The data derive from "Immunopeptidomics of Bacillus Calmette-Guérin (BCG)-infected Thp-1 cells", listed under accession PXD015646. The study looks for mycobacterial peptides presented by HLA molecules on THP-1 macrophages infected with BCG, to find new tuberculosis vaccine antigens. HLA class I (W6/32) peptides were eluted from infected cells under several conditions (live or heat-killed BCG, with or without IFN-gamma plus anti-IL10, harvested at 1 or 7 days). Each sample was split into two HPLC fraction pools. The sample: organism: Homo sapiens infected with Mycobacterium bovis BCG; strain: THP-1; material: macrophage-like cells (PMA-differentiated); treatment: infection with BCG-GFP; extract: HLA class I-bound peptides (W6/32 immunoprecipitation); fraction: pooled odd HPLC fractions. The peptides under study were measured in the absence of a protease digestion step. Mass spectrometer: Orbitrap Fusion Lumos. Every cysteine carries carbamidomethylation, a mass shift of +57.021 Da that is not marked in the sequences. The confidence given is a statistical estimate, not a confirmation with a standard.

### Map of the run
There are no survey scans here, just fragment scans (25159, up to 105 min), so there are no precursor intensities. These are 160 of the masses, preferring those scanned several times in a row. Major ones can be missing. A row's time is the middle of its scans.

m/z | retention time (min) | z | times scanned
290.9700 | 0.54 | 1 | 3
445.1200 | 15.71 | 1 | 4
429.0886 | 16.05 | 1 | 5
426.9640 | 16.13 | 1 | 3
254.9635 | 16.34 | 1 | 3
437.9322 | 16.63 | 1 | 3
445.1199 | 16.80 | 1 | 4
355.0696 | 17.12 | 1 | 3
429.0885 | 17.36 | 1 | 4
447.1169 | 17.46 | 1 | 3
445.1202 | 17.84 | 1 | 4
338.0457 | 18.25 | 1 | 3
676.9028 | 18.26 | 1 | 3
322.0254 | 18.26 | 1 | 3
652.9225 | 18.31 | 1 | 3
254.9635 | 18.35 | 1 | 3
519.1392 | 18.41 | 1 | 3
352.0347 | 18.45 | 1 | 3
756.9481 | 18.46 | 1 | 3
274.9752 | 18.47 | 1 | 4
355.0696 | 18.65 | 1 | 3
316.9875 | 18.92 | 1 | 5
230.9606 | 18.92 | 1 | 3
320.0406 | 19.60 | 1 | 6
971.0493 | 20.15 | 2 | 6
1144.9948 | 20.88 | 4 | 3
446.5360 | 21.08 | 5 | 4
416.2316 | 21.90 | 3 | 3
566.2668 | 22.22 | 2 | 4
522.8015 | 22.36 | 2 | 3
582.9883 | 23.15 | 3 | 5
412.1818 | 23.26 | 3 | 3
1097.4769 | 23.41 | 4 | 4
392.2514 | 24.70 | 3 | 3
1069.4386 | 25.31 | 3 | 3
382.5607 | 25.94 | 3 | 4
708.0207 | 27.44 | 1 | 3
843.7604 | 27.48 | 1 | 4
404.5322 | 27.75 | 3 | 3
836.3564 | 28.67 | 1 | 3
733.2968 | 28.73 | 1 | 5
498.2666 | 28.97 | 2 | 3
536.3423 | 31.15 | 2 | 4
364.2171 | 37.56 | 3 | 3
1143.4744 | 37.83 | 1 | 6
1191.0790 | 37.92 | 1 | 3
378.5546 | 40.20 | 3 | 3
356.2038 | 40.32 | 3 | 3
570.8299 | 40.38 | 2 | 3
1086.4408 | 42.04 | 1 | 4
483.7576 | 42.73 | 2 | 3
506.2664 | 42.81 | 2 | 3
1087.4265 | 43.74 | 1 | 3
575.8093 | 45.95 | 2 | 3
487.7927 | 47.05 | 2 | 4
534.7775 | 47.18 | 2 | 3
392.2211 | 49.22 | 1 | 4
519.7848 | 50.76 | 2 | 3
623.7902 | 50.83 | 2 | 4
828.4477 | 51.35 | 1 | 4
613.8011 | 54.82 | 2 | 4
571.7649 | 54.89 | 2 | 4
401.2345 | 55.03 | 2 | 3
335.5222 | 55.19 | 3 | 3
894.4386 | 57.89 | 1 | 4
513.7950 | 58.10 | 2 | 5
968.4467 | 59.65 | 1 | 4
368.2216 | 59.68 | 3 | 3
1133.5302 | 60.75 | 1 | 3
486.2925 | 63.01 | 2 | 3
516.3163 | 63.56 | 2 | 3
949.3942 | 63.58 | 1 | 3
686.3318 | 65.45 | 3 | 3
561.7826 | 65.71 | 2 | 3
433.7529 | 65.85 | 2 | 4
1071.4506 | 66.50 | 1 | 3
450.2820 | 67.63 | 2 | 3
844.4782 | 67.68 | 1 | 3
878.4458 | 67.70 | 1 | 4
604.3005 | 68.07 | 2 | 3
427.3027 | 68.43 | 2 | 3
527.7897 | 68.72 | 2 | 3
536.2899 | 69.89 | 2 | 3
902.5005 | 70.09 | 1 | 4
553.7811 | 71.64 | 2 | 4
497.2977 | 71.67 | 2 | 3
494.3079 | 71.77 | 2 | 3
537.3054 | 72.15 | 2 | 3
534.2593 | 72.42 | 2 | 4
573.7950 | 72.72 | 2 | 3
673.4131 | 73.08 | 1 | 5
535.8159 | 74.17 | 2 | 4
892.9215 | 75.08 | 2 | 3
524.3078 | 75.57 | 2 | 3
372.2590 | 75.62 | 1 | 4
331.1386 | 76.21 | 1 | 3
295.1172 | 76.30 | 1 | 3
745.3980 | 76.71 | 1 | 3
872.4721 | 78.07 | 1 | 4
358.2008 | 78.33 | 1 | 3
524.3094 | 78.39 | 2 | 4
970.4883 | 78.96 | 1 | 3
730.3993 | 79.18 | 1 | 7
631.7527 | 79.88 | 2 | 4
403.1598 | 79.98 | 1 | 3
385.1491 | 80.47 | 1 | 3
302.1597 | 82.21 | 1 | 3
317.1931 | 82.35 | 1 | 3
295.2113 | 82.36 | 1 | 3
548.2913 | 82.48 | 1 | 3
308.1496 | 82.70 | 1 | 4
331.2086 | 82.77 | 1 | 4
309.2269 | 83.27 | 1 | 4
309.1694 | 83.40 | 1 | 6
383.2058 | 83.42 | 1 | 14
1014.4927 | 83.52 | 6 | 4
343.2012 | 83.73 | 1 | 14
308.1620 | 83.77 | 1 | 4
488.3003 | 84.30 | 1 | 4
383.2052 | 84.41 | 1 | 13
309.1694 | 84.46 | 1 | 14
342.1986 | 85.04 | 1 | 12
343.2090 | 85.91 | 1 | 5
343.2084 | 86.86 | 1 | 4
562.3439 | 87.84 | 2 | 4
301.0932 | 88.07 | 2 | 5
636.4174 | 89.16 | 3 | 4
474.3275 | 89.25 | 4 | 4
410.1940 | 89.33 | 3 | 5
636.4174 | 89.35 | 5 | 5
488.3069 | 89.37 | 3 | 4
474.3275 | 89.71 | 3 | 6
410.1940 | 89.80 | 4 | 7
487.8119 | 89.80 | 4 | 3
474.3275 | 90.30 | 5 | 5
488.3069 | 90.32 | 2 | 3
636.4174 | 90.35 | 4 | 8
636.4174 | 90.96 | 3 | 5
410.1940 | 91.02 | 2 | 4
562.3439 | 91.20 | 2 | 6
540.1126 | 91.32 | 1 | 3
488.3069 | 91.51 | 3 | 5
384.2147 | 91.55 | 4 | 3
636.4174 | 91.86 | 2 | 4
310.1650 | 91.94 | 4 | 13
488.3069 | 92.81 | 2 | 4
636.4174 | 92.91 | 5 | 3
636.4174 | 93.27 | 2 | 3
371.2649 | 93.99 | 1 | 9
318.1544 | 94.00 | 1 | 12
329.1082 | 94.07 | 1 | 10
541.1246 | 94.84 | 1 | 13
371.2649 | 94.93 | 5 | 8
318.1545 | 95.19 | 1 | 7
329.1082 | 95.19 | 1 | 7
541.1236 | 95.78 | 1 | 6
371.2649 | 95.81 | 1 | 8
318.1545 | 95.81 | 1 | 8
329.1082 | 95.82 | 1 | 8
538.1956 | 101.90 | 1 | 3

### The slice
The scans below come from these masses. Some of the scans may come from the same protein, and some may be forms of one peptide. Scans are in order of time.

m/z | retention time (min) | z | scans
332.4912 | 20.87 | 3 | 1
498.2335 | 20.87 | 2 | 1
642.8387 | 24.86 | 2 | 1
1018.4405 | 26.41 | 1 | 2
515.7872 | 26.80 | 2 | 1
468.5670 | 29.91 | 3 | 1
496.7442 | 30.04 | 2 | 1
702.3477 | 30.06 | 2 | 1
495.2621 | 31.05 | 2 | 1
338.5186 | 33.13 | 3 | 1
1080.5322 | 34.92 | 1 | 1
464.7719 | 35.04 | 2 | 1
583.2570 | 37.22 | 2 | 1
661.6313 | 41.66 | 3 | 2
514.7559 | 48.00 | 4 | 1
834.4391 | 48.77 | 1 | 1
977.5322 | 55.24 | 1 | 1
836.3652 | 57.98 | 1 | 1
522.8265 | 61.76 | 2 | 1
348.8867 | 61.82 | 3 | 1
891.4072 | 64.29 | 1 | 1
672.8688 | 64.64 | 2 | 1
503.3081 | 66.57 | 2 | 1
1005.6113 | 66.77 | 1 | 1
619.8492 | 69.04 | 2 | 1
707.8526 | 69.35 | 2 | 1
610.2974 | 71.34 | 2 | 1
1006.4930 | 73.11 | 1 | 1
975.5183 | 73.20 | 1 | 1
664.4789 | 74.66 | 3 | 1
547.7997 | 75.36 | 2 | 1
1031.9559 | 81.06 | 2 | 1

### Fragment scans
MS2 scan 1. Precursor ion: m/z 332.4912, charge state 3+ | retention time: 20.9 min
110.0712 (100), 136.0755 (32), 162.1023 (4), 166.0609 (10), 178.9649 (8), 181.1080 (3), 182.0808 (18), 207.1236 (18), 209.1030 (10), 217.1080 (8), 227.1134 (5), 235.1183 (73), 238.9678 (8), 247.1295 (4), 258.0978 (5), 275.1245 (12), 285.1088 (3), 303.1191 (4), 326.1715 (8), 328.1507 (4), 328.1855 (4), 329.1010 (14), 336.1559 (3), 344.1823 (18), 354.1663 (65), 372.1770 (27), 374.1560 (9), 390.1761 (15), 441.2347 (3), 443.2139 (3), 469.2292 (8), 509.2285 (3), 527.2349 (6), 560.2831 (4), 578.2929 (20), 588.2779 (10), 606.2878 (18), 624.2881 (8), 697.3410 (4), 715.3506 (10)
Peak labels: imm(H) = 110.0712 | b2 = 235.1183 | b3-H2O = 354.1663 | imm(Y) = 136.0755 | b3 = 372.1770 | a5 = 578.2929 | a2 = 207.1236 | y1 = 182.0808 | a3 = 344.1823 | b5 = 606.2878 | y3 = 390.1761 | internal HH = 275.1245 | b5-H2O = 588.2779 | internal HA = 209.1030 | y5 = 624.2881 | b4 = 469.2292 | b2-H2O = 217.1080 | y4 = 527.2349 | internal HH-CO = 247.1295 | a4 = 441.2347 | internal PHHA = 443.2139 | internal HA-CO = 181.1080
Peptide: HPHPHHAY
P(correct): 0.99
Other contenders: none
Protein: Transcription factor MafB (MAFB, Q9Y5Q3, Homo sapiens)

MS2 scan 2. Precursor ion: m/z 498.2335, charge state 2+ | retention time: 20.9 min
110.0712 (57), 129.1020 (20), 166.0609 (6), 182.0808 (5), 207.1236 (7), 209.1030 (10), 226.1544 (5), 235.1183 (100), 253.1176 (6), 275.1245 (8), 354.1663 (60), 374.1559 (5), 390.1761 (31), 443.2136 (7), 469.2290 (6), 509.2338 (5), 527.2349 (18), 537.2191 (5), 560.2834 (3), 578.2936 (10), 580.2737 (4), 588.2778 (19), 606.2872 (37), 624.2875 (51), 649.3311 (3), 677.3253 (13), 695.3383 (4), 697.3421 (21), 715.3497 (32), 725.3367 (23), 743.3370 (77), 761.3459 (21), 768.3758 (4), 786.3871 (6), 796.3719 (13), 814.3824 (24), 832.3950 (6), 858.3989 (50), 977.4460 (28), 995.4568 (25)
Same neutral mass as scan 1, at another charge and at about the same time. Recurring here: scan 1's b2, b4, b5, y1, y3, y4 and y5.
Peak labels: b2 = 235.1183 | b3-H2O = 354.1663 | imm(H) = 110.0712 | y5 = 624.2875 | y7 = 858.3989 | b5 = 606.2872 | y3 = 390.1761 | precursor = 995.4568 | b7 = 814.3824 | b6-H2O = 725.3367 | y6 = 761.3459 | b5-H2O = 588.2778 | y4 = 527.2349 | internal PHPHHA = 677.3253 | b7-H2O = 796.3719 | a5 = 578.2936 | internal HA = 209.1030 | internal HH = 275.1245 | internal PHHA = 443.2136 | a2 = 207.1236 | b4 = 469.2290 | y2 = 253.1176 | a7 = 786.3871 | y1 = 182.0808 | internal HPHH = 509.2338
Peptide: HPHPHHAY
P(correct): 0.99
Other contenders: none
Protein: Transcription factor MafB (MAFB, Q9Y5Q3, Homo sapiens)

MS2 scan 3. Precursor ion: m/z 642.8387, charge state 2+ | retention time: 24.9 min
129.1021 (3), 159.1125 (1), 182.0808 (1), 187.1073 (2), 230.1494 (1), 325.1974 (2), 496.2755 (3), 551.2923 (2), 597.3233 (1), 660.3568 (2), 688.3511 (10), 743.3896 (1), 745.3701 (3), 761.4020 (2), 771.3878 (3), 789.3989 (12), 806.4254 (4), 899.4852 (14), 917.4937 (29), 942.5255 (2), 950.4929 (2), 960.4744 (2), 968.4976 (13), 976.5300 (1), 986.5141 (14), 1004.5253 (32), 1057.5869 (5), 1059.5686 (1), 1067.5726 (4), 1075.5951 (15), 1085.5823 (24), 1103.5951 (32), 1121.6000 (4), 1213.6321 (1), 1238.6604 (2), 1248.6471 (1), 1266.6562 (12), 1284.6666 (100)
Peak labels: precursor = 1284.6666 | b10 = 1103.5951 | b9 = 1004.5253 | b8 = 917.4937 | b10-H2O = 1085.5823 | a10 = 1075.5951 | b8-H2O = 899.4852 | b9-H2O = 986.5141 | b7 = 789.3989 | b6 = 688.3511 | b7-H2O = 771.3878 | y4 = 496.2755 | a7 = 761.4020 | b5 = 551.2923 | a6 = 660.3568 | b3 = 325.1974 | internal SV = 187.1073 | y8 = 960.4744 | a9 = 976.5300 | y5 = 597.3233 | internal SV-CO = 159.1125 | internal TK = 230.1494 | y1 = 182.0808 | y10 = 1213.6321
Peptide: APRPEHTKSVY
P(correct): 0.99
Other contenders: none
Protein: Serine/threonine-protein kinase PAK 1 (PAK1, Q13153, Homo sapiens)

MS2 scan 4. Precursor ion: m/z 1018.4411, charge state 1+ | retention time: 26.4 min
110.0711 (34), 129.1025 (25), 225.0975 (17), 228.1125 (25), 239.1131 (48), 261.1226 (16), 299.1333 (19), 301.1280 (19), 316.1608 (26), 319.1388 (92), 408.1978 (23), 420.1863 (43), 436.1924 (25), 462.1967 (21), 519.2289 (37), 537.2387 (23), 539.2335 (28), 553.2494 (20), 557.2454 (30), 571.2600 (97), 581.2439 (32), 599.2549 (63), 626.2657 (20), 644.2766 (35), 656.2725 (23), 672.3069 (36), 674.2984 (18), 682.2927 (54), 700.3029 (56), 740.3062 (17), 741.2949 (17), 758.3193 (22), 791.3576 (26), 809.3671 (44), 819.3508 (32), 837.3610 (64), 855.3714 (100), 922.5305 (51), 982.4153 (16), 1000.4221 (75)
Peak labels: y7 = 855.3714 | a5 = 571.2600 | y2 = 319.1388 | precursor-H2O = 1000.4221 | b7 = 837.3610 | b5 = 599.2549 | b6 = 700.3029 | b6-H2O = 682.2927 | internal HT = 239.1131 | a7 = 809.3671 | y3 = 420.1863 | a6 = 672.3069 | y5 = 644.2766 | imm(H) = 110.0711 | b7-H2O = 819.3508 | b5-H2O = 581.2439 | y4 = 557.2454 | y4-H2O = 539.2335 | internal PNSH = 436.1924 | internal PNSHT = 537.2387 | y6 = 758.3193 | b4 = 462.1967 | y5-H2O = 626.2657 | internal PNS = 299.1333 | y2-H2O = 301.1280 | internal PNSHTH = 674.2984 | y6-NH3 = 741.2949 | internal SH = 225.0975 | y6-H2O = 740.3062 | b2 = 261.1226
Peptide: YPNSHTHY
P(correct): 0.99
Other contenders: none
Protein: CCR4-NOT transcription complex subunit 1 (CNOT1, A5YKK6, Homo sapiens)

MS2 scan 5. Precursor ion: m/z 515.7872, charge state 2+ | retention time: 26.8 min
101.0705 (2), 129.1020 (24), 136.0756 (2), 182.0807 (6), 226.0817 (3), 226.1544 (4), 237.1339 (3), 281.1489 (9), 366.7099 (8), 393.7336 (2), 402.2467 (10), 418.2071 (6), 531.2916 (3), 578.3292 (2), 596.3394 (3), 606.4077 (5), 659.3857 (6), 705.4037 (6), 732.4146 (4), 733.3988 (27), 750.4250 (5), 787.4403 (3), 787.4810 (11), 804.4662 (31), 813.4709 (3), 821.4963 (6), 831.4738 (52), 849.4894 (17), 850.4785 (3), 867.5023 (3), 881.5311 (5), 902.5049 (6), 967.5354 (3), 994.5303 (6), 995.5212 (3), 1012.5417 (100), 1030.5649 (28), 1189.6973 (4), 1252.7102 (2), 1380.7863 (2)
Peak labels: b7-H2O = 831.4738 | precursor = 1030.5649 | b6-NH3 = 733.3988 | b7 = 849.4894 | y6 = 787.4810 | y2 = 281.1489 | b6-H2O++ = 366.7099 | a7 = 821.4963 | y3 = 418.2071 | y7 = 902.5049 | y5 = 659.3857 | y1 = 182.0807 | b6 = 750.4250 | b6-H2O = 732.4146 | b2-H2O = 226.0817 | b5-NH3 = 596.3394 | y4 = 531.2916 | imm(Y) = 136.0756 | a1 = 101.0705
Peptide: QDKKIHVY
P(correct): 0.99
Other contenders: none
Protein: 14 kDa phosphohistidine phosphatase (PHPT1, Q9NRX4, Homo sapiens)

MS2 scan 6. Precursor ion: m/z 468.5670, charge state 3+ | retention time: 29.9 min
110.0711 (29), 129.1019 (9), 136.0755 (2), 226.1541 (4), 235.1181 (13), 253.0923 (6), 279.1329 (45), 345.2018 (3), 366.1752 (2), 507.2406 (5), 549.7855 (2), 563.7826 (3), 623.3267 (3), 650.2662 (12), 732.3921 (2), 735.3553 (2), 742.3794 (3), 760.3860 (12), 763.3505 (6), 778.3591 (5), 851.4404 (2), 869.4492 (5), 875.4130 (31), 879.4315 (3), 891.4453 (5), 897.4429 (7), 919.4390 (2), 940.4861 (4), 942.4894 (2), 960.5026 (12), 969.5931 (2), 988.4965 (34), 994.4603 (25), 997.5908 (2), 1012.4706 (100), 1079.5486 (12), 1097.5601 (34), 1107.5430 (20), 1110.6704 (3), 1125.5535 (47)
Peak labels: b8 = 1012.4706 | b9 = 1125.5535 | y2 = 279.1329 | a9 = 1097.5601 | imm(H) = 110.0711 | b8-H2O = 994.4603 | b9-H2O = 1107.5430 | b2 = 235.1181 | b6 = 760.3860 | internal PYHHD = 650.2662 | b7 = 897.4429 | internal HD = 253.0923 | y6-H2O = 763.3505 | a7 = 869.4492 | y4 = 507.2406 | internal PK = 226.1541 | b3-H2O = 345.2018 | b6-H2O = 742.3794 | b7-H2O = 879.4315 | b5 = 623.3267 | a6 = 732.3921 | imm(Y) = 136.0755 | internal HDL = 366.1752
Peptide: HPKPYHHDLPY
P(correct): 0.99
Other contenders: none
Protein: F-box only protein 46 (FBXO46, Q6PJ61, Homo sapiens)

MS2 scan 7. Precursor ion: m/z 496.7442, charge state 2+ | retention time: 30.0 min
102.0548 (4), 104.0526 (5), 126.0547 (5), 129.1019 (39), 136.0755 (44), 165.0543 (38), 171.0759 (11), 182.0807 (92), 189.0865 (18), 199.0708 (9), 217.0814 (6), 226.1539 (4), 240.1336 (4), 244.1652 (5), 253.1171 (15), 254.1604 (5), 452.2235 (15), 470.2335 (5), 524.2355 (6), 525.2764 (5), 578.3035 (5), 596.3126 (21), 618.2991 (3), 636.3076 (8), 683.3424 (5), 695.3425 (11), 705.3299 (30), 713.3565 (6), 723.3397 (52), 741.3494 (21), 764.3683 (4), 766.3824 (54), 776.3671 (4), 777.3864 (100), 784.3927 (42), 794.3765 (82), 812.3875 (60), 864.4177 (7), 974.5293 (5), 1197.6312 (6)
Peak labels: no ion series assigned
Peptide: unassigned

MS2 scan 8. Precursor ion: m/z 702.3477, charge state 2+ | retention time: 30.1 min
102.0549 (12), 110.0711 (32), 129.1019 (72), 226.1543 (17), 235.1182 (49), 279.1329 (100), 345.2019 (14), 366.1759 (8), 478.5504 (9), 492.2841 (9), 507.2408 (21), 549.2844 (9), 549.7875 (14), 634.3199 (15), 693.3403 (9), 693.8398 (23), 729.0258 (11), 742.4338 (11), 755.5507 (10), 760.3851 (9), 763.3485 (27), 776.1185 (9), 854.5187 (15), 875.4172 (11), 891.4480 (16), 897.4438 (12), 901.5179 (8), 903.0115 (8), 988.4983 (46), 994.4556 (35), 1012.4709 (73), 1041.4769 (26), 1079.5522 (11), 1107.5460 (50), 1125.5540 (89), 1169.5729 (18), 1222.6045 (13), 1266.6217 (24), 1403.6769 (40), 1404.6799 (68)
Same neutral mass as scan 6, in a different charge state and at about the same time. Recurring here: that scan's b2, b6, b7, b8, b9, y2 and y4.
Peak labels: y2 = 279.1329 | b9 = 1125.5540 | b8 = 1012.4709 | precursor M+1 = 1404.6799 | b9-H2O = 1107.5460 | b2 = 235.1182 | precursor = 1403.6769 | b8-H2O = 994.4556 | imm(H) = 110.0711 | y6-H2O = 763.3485 | y8 = 1041.4769 | y10 = 1266.6217 | y4 = 507.2408 | y9 = 1169.5729 | internal PK = 226.1543 | b3-H2O = 345.2019 | b10 = 1222.6045 | b7 = 897.4438 | precursor-H2O++ = 693.3403 | b6 = 760.3851 | internal HDL = 366.1759
Peptide: HPKPYHHDLPY
P(correct): 0.99
Other contenders: none
Protein: F-box only protein 46 (FBXO46, Q6PJ61, Homo sapiens)

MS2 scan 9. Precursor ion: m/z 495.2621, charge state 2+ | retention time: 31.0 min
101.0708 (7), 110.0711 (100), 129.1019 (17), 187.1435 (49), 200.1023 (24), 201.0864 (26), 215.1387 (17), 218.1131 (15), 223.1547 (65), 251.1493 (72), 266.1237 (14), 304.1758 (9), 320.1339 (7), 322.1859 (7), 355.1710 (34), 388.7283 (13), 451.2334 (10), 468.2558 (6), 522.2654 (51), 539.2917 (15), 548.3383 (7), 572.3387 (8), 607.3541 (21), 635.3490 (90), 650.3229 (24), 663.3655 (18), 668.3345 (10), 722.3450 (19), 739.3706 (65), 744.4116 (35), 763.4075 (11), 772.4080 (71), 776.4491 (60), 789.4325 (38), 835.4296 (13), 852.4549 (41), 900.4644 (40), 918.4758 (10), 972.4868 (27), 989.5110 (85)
Peak labels: imm(H) = 110.0711 | b6 = 635.3490 | precursor = 989.5110 | b2 = 251.1493 | b7 = 772.4080 | a2 = 223.1547 | y7 = 739.3706 | b5 = 522.2654 | y8 = 852.4549 | b8 = 900.4644 | a7 = 744.4116 | y3 = 355.1710 | y2-NH3 = 201.0864 | y2-H2O = 200.1023 | y6-H2O = 650.3229 | a6 = 607.3541 | y7-NH3 = 722.3450 | y5 = 539.2917 | y2 = 218.1131 | internal HQ = 266.1237 | y8-NH3 = 835.4296 | y6 = 668.3345 | b4 = 451.2334 | b3-H2O = 304.1758 | b3 = 322.1859 | imm(Q) = 101.0708 | y4 = 468.2558
Peptide: HLAEALHQA
P(correct): 0.99
Other contenders: none
Protein: Chitinase domain-containing protein 1 (CHID1, Q9BWS9, Homo sapiens)

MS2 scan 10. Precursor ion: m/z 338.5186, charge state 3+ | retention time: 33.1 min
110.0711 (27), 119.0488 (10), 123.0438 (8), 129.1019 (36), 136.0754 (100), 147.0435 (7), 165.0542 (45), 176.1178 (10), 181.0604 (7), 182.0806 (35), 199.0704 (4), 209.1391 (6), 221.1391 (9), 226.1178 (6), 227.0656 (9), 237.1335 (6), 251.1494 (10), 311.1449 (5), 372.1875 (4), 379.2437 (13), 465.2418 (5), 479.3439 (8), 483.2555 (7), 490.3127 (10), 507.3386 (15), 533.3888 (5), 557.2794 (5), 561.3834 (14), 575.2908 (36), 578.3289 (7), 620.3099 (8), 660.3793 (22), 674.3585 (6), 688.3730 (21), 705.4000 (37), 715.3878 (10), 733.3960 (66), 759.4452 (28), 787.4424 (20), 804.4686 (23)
Peak labels: imm(Y) = 136.0754 | b6 = 733.3960 | a6 = 705.4000 | y1 = 182.0806 | imm(H) = 110.0711 | internal KKIH = 507.3386 | internal KIH = 379.2437 | b6-H2O = 715.3878 | b2 = 227.0656 | b4 = 483.2555 | b5-H2O = 578.3289 | b4-H2O = 465.2418 | a2 = 199.0704
Peptide: [-17.0265]-QDKKIHVY
P(correct): 0.98
Other contenders: none
Protein: 14 kDa phosphohistidine phosphatase (PHPT1, Q9NRX4, Homo sapiens)

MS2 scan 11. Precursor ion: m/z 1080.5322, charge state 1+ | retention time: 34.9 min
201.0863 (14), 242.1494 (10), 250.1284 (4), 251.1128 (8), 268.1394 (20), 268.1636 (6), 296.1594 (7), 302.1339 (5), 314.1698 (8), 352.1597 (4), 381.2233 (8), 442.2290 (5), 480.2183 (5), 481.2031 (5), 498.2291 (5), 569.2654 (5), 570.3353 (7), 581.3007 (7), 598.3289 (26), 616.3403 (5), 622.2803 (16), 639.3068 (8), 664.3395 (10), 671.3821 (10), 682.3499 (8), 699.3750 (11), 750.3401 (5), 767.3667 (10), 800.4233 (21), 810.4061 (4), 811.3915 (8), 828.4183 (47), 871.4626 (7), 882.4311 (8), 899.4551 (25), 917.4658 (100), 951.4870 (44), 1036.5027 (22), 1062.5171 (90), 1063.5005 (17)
Peak labels: precursor-H2O = 1062.5171 | b7 = 828.4183 | y8 = 951.4870 | b5 = 598.3289 | b8 = 899.4551 | a7 = 800.4233 | precursor-NH3 = 1063.5005 | y5-NH3 = 622.2803 | b2 = 201.0863 | b6 = 699.3750 | y6 = 767.3667 | a6 = 671.3821 | internal IQ = 242.1494 | b3 = 314.1698 | b6-NH3 = 682.3499 | y5 = 639.3068 | b7-NH3 = 811.3915 | b8-NH3 = 882.4311 | a5 = 570.3353 | a8 = 871.4626 | b5-NH3 = 581.3007 | y6-NH3 = 750.3401 | b4 = 442.2290 | internal TEA = 302.1339 | b7-H2O = 810.4061
Peptide: EAIQRTEAY
P(correct): 0.99
Other contenders: none
Protein: Protein transport protein Sec16A (SEC16A, O15027, Homo sapiens)

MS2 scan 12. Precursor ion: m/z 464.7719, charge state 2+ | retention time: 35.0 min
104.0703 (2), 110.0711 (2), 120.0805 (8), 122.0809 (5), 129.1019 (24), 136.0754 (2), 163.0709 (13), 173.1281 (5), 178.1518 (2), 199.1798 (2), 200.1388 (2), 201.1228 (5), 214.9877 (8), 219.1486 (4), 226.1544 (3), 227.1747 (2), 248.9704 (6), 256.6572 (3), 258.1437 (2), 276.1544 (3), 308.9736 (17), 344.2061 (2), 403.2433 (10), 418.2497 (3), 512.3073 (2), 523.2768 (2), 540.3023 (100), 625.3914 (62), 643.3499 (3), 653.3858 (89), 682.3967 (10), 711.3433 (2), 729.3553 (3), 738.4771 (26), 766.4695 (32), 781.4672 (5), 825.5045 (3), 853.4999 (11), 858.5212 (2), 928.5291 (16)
Peak labels: b4 = 540.3023 | b5 = 653.3858 | a5 = 625.3914 | b6 = 766.4695 | a6 = 738.4771 | precursor = 928.5291 | y2 = 163.0709 | b7 = 853.4999 | y6 = 682.3967 | b3 = 403.2433 | imm(F) = 120.0805 | internal LS = 201.1228 | internal LS-CO = 173.1281 | y7 = 781.4672 | a2 = 219.1486 | a7 = 825.5045 | y3 = 276.1544 | b7-H2O++ = 418.2497 | internal IL-CO = 199.1798 | imm(H) = 110.0711 | y3-H2O = 258.1437 | internal IL = 227.1747 | b4-NH3 = 523.2768 | a4 = 512.3073
Peptide: FVRHILSG
P(correct): 0.95
Other contenders: none
Protein: Myosin light polypeptide 6 (MYL6, P60660, Homo sapiens)

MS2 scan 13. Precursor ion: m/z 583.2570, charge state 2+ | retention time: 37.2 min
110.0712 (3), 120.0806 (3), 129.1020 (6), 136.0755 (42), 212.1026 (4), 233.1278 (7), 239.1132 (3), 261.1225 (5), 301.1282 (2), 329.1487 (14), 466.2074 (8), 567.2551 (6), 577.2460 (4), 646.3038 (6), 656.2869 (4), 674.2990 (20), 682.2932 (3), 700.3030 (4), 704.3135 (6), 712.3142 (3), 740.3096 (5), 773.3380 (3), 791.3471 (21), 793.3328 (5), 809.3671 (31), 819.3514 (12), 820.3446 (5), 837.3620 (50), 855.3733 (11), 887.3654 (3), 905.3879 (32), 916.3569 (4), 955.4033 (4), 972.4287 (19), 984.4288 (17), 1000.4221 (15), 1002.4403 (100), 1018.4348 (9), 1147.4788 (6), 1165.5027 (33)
Against scan 4, this peptide measures about 147.07 Da heavier. Shared peaks include scan 4's b2, b6 and b7. Moved by the same mass: that scan's y2 to 466.2074 (y3 here), y3 to 567.2551 (y4 here), y4 to 704.3135 (y5 here), y5 to 791.3471 (y6 here), y6 to 905.3879 (y7 here).
Peak labels: y8 = 1002.4403 | b7 = 837.3620 | imm(Y) = 136.0755 | precursor = 1165.5027 | y7 = 905.3879 | a7 = 809.3671 | y6 = 791.3471 | internal PNSHTH = 674.2990 | a8 = 972.4287 | y8-H2O = 984.4288 | b8 = 1000.4221 | y2 = 329.1487 | b7-H2O = 819.3514 | y3 = 466.2074 | a2 = 233.1278 | y5 = 704.3135 | y4 = 567.2551 | b2 = 261.1225 | b6 = 700.3030 | internal PN = 212.1026 | imm(H) = 110.0712 | y6-H2O = 773.3380 | internal HT = 239.1132 | b6-H2O = 682.2932 | imm(F) = 120.0806 | internal HY = 301.1282
Peptide: YPNSHTHYF
P(correct): 0.99
Other contenders: none
Protein: CCR4-NOT transcription complex subunit 1 (CNOT1, A5YKK6, Homo sapiens)

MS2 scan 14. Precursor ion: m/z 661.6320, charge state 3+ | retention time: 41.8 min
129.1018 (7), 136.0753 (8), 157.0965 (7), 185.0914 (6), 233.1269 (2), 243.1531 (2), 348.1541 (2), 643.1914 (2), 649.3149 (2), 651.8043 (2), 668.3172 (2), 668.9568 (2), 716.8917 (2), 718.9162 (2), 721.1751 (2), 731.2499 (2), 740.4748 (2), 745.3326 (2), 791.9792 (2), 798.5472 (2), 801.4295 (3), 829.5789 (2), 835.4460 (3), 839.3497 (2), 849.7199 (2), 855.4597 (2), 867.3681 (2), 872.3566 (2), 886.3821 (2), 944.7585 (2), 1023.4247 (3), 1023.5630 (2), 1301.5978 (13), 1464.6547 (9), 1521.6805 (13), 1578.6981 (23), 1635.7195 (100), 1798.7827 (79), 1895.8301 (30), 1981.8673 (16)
Peak labels: y18 = 1635.7195 | y19 = 1798.7827 | y20 = 1895.8301 | y17 = 1578.6981 | y14 = 1301.5978 | y16 = 1521.6805 | y15 = 1464.6547 | imm(Y) = 136.0753 | a2 = 157.0965 | b2 = 185.0914 | b3 = 348.1541
Peptide: SPYGGGYGSGGGSGGYGSRRF
P(correct): 0.90
Other contenders: none
Protein: Heterogeneous nuclear ribonucleoprotein A3 (HNRNPA3, P51991, Homo sapiens)

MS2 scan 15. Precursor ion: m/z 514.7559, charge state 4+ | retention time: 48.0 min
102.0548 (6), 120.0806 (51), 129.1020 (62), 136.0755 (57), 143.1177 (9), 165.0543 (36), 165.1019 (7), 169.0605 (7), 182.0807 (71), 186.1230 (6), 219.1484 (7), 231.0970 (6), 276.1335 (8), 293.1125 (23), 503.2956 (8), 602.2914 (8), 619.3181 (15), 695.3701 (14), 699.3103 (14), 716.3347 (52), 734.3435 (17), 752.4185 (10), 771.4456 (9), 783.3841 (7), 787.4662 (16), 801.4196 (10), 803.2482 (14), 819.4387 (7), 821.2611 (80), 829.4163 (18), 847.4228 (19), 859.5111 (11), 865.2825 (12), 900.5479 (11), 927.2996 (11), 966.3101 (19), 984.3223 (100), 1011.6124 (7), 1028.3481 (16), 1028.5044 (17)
Peak labels: no ion series assigned
Peptide: no peptide assigned

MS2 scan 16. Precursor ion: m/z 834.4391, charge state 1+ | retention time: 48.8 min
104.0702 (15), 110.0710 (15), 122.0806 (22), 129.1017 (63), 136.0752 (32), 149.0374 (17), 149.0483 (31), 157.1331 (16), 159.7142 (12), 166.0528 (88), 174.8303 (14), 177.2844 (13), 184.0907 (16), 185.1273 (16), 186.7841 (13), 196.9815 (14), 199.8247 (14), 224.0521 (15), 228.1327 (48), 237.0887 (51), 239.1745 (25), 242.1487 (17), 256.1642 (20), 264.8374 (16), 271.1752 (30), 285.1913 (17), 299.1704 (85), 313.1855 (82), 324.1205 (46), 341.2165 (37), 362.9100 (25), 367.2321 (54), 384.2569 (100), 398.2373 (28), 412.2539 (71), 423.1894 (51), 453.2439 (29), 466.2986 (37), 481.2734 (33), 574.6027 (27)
Peak labels: a5 = 384.2569 | y1 = 166.0528 | internal AAGV = 299.1704 | b4 = 313.1855 | b5 = 412.2539 | y4 = 423.1894 | y2 = 237.0887 | internal AGV = 228.1327 | y3 = 324.1205 | b3 = 256.1642 | a4 = 285.1913 | b2 = 185.1273 | a2 = 157.1331
Peptide: LAAGVVSAM[+15.9949]
P(correct): 0.98
Other contenders: none
Protein: Protein unc-45 homolog A (UNC45A, Q9H3U1, Homo sapiens)

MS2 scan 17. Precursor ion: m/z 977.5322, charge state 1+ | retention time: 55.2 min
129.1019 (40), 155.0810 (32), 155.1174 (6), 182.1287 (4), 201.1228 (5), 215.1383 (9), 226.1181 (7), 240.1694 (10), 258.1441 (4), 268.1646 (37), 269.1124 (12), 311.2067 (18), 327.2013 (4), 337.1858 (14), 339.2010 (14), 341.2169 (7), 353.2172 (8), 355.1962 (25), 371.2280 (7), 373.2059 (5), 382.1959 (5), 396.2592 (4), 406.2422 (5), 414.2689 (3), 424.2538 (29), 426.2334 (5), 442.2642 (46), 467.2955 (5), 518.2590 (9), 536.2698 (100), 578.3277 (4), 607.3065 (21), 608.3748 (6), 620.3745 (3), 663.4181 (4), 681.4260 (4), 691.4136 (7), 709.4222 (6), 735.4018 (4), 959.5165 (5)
Peak labels: y5 = 536.2698 | b4 = 442.2642 | internal PGI = 268.1646 | internal PG = 155.0810 | b4-H2O = 424.2538 | internal PGIS = 355.1962 | y6 = 607.3065 | internal APGI = 339.2010 | y2 = 269.1124 | y5-H2O = 518.2590 | a2 = 215.1383 | b7-H2O = 691.4136 | b3 = 371.2280 | internal APG = 226.1181 | b7 = 709.4222 | internal IS = 201.1228 | y3 = 382.1959 | precursor-H2O = 959.5165 | b6-H2O = 578.3277 | y7 = 735.4018 | internal GIS = 258.1441 | a7 = 681.4260 | a4 = 414.2689
Peptide: ELKAPGISY
P(correct): 0.99
Other contenders: none
Protein: Phosphoinositide 3-kinase regulatory subunit 5 (PIK3R5, Q8WYR1, Homo sapiens)

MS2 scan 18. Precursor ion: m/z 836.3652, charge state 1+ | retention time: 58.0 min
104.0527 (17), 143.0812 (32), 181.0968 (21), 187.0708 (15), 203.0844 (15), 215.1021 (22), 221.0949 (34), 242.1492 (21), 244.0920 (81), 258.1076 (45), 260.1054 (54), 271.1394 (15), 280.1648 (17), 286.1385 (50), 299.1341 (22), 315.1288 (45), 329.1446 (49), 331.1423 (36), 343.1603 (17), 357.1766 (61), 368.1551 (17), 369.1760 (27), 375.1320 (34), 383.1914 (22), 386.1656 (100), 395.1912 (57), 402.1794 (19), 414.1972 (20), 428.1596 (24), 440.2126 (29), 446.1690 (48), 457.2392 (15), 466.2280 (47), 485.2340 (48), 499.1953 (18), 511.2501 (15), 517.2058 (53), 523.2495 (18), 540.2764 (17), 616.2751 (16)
Peak labels: b4 = 357.1766 | b6 = 485.2340 | y2 = 221.0949 | b2 = 143.0812 | b3 = 242.1492 | imm(M) = 104.0527 | b7 = 616.2751 | y2-H2O = 203.0844 | a6 = 457.2392
Peptide: AAVDAGMAM
P(correct): 0.80
Other contenders: AVDAGMAMA (0.15)
The fragments do not clearly separate these candidates.
Protein: Polypyrimidine tract-binding protein 1 (PTBP1, P26599, Homo sapiens), if the peptide is right

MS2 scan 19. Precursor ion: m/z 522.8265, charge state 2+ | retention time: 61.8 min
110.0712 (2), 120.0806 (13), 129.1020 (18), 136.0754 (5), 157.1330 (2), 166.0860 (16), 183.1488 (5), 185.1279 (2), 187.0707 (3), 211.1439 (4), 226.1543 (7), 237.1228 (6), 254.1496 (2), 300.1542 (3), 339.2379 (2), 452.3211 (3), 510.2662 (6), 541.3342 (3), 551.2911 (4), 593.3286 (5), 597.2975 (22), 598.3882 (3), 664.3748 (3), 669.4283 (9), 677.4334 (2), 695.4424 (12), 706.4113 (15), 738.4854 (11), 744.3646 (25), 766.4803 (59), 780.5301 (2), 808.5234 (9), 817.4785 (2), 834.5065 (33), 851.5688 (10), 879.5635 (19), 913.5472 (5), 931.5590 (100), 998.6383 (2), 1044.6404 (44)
Peak labels: y8 = 931.5590 | precursor = 1044.6404 | y7 = 834.5065 | b8 = 879.5635 | y1 = 166.0860 | y6 = 706.4113 | imm(F) = 120.0806 | b6 = 695.4424 | a8 = 851.5688 | b7 = 808.5234 | internal PK = 226.1543 | y2 = 237.1228 | y8-H2O = 913.5472 | y5 = 593.3286 | a2 = 183.1488 | b2 = 211.1439 | b4 = 452.3211 | internal DLA = 300.1542 | b3 = 339.2379 | internal LA-CO = 157.1330 | a7 = 780.5301 | b6-H2O = 677.4334 | y7-NH3 = 817.4785 | internal LA = 185.1279
Peptide: LPKLKDLAF
P(correct): 0.99
Other contenders: none
Protein: SLC35A4 upstream open reading frame protein (SLC35A4, L0R6Q1, Homo sapiens)

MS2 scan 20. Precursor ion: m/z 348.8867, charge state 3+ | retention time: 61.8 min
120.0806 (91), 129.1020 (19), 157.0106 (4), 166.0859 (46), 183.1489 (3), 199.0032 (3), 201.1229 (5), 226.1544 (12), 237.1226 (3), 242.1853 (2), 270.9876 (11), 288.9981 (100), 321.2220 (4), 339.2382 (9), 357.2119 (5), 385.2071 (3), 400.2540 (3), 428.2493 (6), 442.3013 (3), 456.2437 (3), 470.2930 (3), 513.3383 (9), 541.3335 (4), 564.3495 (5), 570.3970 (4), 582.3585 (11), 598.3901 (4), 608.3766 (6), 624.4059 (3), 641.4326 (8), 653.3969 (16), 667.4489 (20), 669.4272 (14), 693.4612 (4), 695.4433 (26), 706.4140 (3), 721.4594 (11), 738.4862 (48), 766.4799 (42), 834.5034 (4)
Peak labels: imm(F) = 120.0806 | a7 = 738.4862 | b7 = 766.4799 | b6 = 695.4433 | a6 = 667.4489 | b2 = 226.1544 | b5 = 582.3585 | b3 = 339.2382 | internal KDLA = 428.2493 | b5-H2O = 564.3495 | internal LKD = 357.2119 | internal LKDL = 470.2930 | y6 = 706.4140
Peptide: PKLKDLAFL
P(correct): 0.90
Other contenders: none

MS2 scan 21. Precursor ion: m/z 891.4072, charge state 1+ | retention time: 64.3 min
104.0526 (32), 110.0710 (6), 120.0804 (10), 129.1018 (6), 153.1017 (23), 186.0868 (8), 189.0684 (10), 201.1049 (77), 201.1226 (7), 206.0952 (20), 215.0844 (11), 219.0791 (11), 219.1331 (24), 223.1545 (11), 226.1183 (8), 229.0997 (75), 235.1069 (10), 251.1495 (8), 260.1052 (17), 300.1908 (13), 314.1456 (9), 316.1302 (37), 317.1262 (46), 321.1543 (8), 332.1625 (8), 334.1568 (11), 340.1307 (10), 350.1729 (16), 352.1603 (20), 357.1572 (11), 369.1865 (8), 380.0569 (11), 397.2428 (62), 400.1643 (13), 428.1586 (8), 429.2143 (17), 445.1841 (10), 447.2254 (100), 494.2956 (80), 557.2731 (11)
Peak labels: y4 = 447.2254 | b4 = 317.1262 | internal PMS = 316.1302 | imm(M) = 104.0526 | y2 = 219.1331 | b3 = 260.1052 | y4-H2O = 429.2143 | y3 = 350.1729 | y5-H2O = 557.2731 | internal QPM = 357.1572 | b5 = 445.1841 | y3-H2O = 332.1625 | b5-NH3 = 428.1586 | y2-H2O = 201.1226
Peptide: GAMGQPMSL
P(correct): 0.99
Other contenders: none
Protein: Mediator of RNA polymerase II transcription subunit 15 (MED15, Q96RN5, Homo sapiens)

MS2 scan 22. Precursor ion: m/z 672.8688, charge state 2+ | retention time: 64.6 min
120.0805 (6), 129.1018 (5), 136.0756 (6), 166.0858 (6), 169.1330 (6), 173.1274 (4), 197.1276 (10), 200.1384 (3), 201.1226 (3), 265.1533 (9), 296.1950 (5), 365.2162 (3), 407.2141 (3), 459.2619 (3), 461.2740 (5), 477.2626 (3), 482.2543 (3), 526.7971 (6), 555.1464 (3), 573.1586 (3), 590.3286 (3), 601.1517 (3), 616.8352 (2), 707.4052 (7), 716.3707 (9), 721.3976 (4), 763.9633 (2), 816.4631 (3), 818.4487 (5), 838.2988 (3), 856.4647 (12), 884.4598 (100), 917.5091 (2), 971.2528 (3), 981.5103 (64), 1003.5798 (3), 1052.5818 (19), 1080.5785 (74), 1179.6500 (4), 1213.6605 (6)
Peak labels: b8 = 884.4598 | b10 = 1080.5785 | b9 = 981.5103 | a10 = 1052.5818 | a8 = 856.4647 | internal PV = 197.1276 | b6 = 716.3707 | y2 = 265.1533 | imm(F) = 120.0805 | internal PV-CO = 169.1330 | y1 = 166.0858 | imm(Y) = 136.0756 | internal PVV = 296.1950 | y4 = 461.2740 | b11 = 1179.6500 | b11++ = 590.3286 | b7++ = 407.2141 | b9-H2O++ = 482.2543 | internal PAPV = 365.2162
Peptide: YPRPTTPAPVVF
P(correct): 0.95
Other contenders: none
Protein: F-box only protein 46 (FBXO46, Q6PJ61, Homo sapiens)

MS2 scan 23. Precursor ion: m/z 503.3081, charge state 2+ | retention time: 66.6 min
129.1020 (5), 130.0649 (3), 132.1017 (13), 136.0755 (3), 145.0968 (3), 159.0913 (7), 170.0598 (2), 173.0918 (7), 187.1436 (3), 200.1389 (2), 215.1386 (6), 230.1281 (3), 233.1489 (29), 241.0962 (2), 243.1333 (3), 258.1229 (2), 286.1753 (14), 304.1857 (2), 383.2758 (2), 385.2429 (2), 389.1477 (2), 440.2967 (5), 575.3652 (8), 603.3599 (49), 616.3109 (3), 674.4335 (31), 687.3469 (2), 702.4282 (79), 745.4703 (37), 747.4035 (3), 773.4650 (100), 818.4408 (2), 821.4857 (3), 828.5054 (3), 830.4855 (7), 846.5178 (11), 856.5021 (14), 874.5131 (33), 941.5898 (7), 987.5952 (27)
Peak labels: b7 = 773.4650 | b6 = 702.4282 | b5 = 603.3599 | a7 = 745.4703 | b8 = 874.5131 | a6 = 674.4335 | y2 = 233.1489 | y3-H2O = 286.1753 | b8-H2O = 856.5021 | y1 = 132.1017 | a8 = 846.5178 | a5 = 575.3652 | internal AT = 173.0918 | y2-H2O = 215.1386 | b4 = 440.2967 | internal AT-CO = 145.0968 | imm(Y) = 136.0755 | y4-H2O = 385.2429 | y3 = 304.1857 | b3 = 383.2758
Peptide: RLLGYVATL
P(correct): 0.99
Other contenders: none
Protein: Cold shock domain-containing protein E1 (CSDE1, O75534, Homo sapiens)

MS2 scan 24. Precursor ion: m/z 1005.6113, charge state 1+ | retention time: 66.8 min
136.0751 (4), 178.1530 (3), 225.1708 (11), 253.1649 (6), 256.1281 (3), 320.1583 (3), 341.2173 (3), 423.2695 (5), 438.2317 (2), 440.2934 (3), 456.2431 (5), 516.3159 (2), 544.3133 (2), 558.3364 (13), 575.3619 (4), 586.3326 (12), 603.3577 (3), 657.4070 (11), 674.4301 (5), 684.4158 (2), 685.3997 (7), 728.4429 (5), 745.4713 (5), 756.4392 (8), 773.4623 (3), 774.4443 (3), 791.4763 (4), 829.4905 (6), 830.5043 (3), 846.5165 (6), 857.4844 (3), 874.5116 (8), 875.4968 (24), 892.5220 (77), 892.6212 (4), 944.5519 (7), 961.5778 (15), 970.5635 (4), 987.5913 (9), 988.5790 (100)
The same neutral mass and time as scan 23, whose b4, b5, b7 and b8 recur. So this is probably the same peptide, though this scan can't settle it alone.
Peak labels: no ion series assigned
Peptide: not identified

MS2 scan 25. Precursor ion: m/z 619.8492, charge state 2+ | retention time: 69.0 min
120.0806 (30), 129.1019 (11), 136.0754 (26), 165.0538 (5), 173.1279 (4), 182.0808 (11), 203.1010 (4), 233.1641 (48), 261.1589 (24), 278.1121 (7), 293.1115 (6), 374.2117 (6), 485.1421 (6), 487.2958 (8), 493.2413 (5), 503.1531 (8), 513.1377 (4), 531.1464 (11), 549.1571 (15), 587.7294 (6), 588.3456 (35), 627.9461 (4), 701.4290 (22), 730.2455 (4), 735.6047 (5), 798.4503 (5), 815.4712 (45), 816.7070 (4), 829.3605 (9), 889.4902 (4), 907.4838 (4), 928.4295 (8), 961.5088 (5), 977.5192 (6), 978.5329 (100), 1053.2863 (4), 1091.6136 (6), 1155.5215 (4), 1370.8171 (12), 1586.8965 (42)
Peak labels: y8 = 978.5329 | a2 = 233.1641 | y7 = 815.4712 | y5 = 588.3456 | imm(F) = 120.0806 | imm(Y) = 136.0754 | b2 = 261.1589 | y6 = 701.4290 | y4 = 487.2958 | internal YN = 278.1121 | y9 = 1091.6136 | y3 = 374.2117 | y8-NH3 = 961.5088 | y7-NH3 = 798.4503
Peptide: FLYNLTLQRA
P(correct): 0.99
Other contenders: none
Protein: Splicing factor 3B subunit 3 (SF3B3, Q15393, Homo sapiens)

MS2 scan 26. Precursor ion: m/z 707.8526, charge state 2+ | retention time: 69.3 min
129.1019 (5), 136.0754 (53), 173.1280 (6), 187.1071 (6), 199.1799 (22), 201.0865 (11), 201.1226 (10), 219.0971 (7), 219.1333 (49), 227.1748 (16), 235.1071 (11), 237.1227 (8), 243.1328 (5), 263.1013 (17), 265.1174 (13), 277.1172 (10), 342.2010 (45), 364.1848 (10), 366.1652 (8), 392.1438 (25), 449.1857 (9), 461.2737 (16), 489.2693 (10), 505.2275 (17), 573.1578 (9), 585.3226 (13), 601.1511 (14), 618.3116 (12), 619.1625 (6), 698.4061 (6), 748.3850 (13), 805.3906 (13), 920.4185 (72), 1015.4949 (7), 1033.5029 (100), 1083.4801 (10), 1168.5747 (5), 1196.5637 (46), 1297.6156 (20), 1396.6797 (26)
Peak labels: no ion series assigned
Peptide: unidentified

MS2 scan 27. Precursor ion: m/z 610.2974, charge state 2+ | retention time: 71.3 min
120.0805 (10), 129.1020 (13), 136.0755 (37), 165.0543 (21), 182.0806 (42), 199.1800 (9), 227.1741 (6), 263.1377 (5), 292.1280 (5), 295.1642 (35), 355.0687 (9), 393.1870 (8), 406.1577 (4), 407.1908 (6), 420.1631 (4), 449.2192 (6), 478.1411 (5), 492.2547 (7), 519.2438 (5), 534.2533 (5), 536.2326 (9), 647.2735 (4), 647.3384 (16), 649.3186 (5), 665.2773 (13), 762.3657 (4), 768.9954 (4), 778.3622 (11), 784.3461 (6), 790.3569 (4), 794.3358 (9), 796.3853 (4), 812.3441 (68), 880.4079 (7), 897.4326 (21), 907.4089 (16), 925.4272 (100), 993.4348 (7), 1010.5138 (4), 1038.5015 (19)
Peak labels: b7 = 925.4272 | b6 = 812.3441 | y1 = 182.0806 | imm(Y) = 136.0755 | y2 = 295.1642 | a7 = 897.4326 | b8 = 1038.5015 | b7-H2O = 907.4089 | b5 = 665.2773 | imm(F) = 120.0805 | internal IL-CO = 199.1800 | b6-H2O = 794.3358 | b4 = 536.2326 | a6 = 784.3461 | b3 = 407.1908 | internal IL = 227.1741 | internal KEEF = 534.2533 | internal EEFI = 519.2438 | internal EEF = 406.1577 | a8 = 1010.5138
Peptide: YDKEEFILY
P(correct): 0.99
Other contenders: none
Protein: Transmembrane protein 70, mitochondrial (TMEM70, Q9BUB7, Homo sapiens)

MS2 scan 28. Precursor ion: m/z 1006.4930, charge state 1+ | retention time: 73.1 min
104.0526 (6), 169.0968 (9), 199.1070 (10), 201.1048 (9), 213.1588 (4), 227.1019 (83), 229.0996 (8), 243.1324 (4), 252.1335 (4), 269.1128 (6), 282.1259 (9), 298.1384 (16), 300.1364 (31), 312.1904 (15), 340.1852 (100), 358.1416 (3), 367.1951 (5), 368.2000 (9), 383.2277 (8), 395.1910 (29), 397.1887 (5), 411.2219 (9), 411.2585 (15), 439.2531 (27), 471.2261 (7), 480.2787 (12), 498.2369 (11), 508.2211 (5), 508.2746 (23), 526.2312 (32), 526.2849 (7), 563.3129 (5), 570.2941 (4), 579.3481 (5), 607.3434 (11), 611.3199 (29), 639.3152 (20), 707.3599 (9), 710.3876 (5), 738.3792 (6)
Peak labels: internal PEI = 340.1852 | b5 = 526.2312 | b3 = 300.1364 | a6 = 611.3199 | internal PAPE = 395.1910 | internal PEIV = 439.2531 | internal PAPEI = 508.2746 | b6 = 639.3152 | internal APE = 298.1384 | internal PAPEIV = 607.3434 | a5 = 498.2369 | internal APEI = 411.2219 | y6 = 707.3599 | a2 = 201.1048 | b2 = 229.0996 | internal PEIVS = 526.2849 | y2 = 269.1128 | b7 = 738.3792 | imm(M) = 104.0526 | b5-H2O = 508.2211 | b4 = 397.1887 | a7 = 710.3876
Peptide: MPAPEIVSY
P(correct): 0.99
Other contenders: none
Protein: Zinc finger and BTB domain-containing protein 43 (ZBTB43, O43298, Homo sapiens)

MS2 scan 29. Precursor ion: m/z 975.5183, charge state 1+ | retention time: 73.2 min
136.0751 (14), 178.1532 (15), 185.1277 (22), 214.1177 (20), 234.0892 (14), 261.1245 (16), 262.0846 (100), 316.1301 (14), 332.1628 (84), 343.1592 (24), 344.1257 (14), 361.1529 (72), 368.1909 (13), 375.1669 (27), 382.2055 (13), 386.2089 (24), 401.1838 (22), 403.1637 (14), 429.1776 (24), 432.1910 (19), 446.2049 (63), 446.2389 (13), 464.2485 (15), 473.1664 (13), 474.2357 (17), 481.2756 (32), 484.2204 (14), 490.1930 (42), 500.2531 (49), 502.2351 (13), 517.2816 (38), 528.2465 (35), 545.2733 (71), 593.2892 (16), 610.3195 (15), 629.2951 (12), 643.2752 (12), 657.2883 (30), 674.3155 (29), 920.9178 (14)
Peak labels: b3 = 332.1628 | internal M[+15.9949]NV = 361.1529 | b5 = 545.2733 | b4 = 446.2049 | internal M[+15.9949]NVE = 490.1930 | a5 = 517.2816 | b5-NH3 = 528.2465 | b5-CH4SO = 481.2756 | b6-NH3 = 657.2883 | b6 = 674.3155 | internal LM[+15.9949]N = 375.1669 | internal NVE = 343.1592 | b4-NH3 = 429.1776 | b2 = 185.1277 | internal LM[+15.9949]NV = 474.2357 | b6-CH4SO = 610.3195 | b4-CH4SO = 382.2055
Peptide: ALM[+15.9949]NVEVAL
P(correct): 0.99
Other contenders: none
Protein: Histone-lysine N-methyltransferase 2D (KMT2D, O14686, Homo sapiens)

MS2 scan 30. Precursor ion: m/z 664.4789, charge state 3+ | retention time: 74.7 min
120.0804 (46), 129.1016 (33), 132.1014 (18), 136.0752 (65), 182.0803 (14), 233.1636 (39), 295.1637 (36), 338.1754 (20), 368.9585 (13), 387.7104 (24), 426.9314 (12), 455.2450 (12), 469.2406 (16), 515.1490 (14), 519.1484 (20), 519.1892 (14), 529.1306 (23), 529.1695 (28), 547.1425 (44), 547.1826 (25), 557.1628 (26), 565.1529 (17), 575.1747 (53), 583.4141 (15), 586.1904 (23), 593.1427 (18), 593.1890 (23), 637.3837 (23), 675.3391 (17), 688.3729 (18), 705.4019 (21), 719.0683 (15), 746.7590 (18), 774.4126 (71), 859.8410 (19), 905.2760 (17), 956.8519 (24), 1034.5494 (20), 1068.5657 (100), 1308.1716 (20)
Peak labels: no ion series assigned
Peptide: not identified

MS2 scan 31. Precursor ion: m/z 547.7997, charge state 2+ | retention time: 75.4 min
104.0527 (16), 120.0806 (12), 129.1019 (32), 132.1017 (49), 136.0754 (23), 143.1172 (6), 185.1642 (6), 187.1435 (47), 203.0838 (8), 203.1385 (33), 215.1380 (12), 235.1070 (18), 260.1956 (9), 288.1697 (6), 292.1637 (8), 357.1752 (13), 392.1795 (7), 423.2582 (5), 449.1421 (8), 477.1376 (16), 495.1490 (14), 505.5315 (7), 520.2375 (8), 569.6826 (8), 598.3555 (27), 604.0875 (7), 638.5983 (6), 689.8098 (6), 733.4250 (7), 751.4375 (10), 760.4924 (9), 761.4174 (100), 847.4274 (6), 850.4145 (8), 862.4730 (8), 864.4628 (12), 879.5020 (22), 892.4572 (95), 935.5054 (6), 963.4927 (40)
Peak labels: b6 = 761.4174 | b7 = 892.4572 | y1 = 132.1017 | b8 = 963.4927 | y2 = 203.1385 | b5 = 598.3555 | imm(Y) = 136.0754 | imm(M) = 104.0527 | internal LQD = 357.1752 | a7 = 864.4628 | internal QDLY = 520.2375 | internal MA = 203.0838 | internal DLY = 392.1795 | a6 = 733.4250 | a8 = 935.5054
Peptide: KLQDLYMAL
P(correct): 0.99
Other contenders: none
Protein: ATP-dependent RNA helicase DHX29 (DHX29, Q7Z478, Homo sapiens)

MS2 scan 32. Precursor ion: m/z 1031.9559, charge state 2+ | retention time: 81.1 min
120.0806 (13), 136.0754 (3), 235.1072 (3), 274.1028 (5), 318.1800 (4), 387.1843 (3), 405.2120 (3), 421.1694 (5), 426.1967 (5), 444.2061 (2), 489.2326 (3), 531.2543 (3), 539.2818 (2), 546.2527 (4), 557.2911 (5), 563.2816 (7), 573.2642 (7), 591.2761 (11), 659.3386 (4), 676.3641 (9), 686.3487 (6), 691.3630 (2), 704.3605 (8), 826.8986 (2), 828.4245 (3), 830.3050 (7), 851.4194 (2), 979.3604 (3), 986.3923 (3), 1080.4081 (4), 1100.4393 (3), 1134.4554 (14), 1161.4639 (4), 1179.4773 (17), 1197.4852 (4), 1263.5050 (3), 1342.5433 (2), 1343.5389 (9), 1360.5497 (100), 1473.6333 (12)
Peak labels: no ion series assigned
Peptide: unknown

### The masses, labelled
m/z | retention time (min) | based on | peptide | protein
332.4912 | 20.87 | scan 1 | HPHPHHAY | MAFB
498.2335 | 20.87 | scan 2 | HPHPHHAY | MAFB
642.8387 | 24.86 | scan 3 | APRPEHTKSVY | PAK1
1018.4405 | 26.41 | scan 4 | YPNSHTHY | CNOT1
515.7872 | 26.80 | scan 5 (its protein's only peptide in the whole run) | QDKKIHVY | PHPT1 (rests on one peptide)
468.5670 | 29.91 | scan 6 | HPKPYHHDLPY | FBXO46
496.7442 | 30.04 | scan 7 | not assigned | -
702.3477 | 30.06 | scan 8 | HPKPYHHDLPY | FBXO46
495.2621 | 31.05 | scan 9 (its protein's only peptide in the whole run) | HLAEALHQA | CHID1 (rests on one peptide)
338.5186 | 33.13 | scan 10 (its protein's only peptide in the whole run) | [-17.0265]-QDKKIHVY | PHPT1 (rests on one peptide)
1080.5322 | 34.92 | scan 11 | EAIQRTEAY | SEC16A
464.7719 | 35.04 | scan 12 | FVRHILSG | MYL6
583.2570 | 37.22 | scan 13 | YPNSHTHYF | CNOT1
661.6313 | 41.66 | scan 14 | SPYGGGYGSGGGSGGYGSRRF | HNRNPA3
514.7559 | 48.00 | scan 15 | not assigned | -
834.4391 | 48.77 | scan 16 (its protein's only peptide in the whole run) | LAAGVVSAM[+15.9949] | UNC45A (rests on one peptide)
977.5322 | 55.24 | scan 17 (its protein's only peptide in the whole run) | ELKAPGISY | PIK3R5 (rests on one peptide)
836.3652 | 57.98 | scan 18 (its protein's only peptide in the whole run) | AAVDAGMAM (uncertain) | PTBP1, if the peptide is right (rests on one peptide)
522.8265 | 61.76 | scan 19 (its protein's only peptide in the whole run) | LPKLKDLAF | SLC35A4 (rests on one peptide)
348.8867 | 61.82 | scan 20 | PKLKDLAFL | -
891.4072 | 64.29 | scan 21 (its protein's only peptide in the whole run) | GAMGQPMSL | MED15 (rests on one peptide)
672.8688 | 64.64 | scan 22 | YPRPTTPAPVVF | FBXO46
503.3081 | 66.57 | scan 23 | RLLGYVATL | CSDE1
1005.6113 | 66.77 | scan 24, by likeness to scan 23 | RLLGYVATL | CSDE1
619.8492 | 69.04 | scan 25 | FLYNLTLQRA | SF3B3
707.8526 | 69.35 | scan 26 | not assigned | -
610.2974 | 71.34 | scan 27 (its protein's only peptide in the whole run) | YDKEEFILY | TMEM70 (rests on one peptide)
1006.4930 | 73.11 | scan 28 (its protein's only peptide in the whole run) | MPAPEIVSY | ZBTB43 (rests on one peptide)
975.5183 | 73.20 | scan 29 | ALM[+15.9949]NVEVAL | KMT2D
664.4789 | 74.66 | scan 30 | not assigned | -
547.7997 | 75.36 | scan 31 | KLQDLYMAL | DHX29
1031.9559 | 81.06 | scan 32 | not assigned | -

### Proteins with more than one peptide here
- Scans 4 and 13: 2 peptides of CCR4-NOT transcription complex subunit 1 (CNOT1, A5YKK6, Homo sapiens). These scans cover residues 2276-2284 of its 2376 residues.
- Scans 6, 8 and 22: 2 peptides of F-box only protein 46 (FBXO46, Q6PJ61, Homo sapiens). These scans cover residues 190-201 and 548-558 of its 603 residues.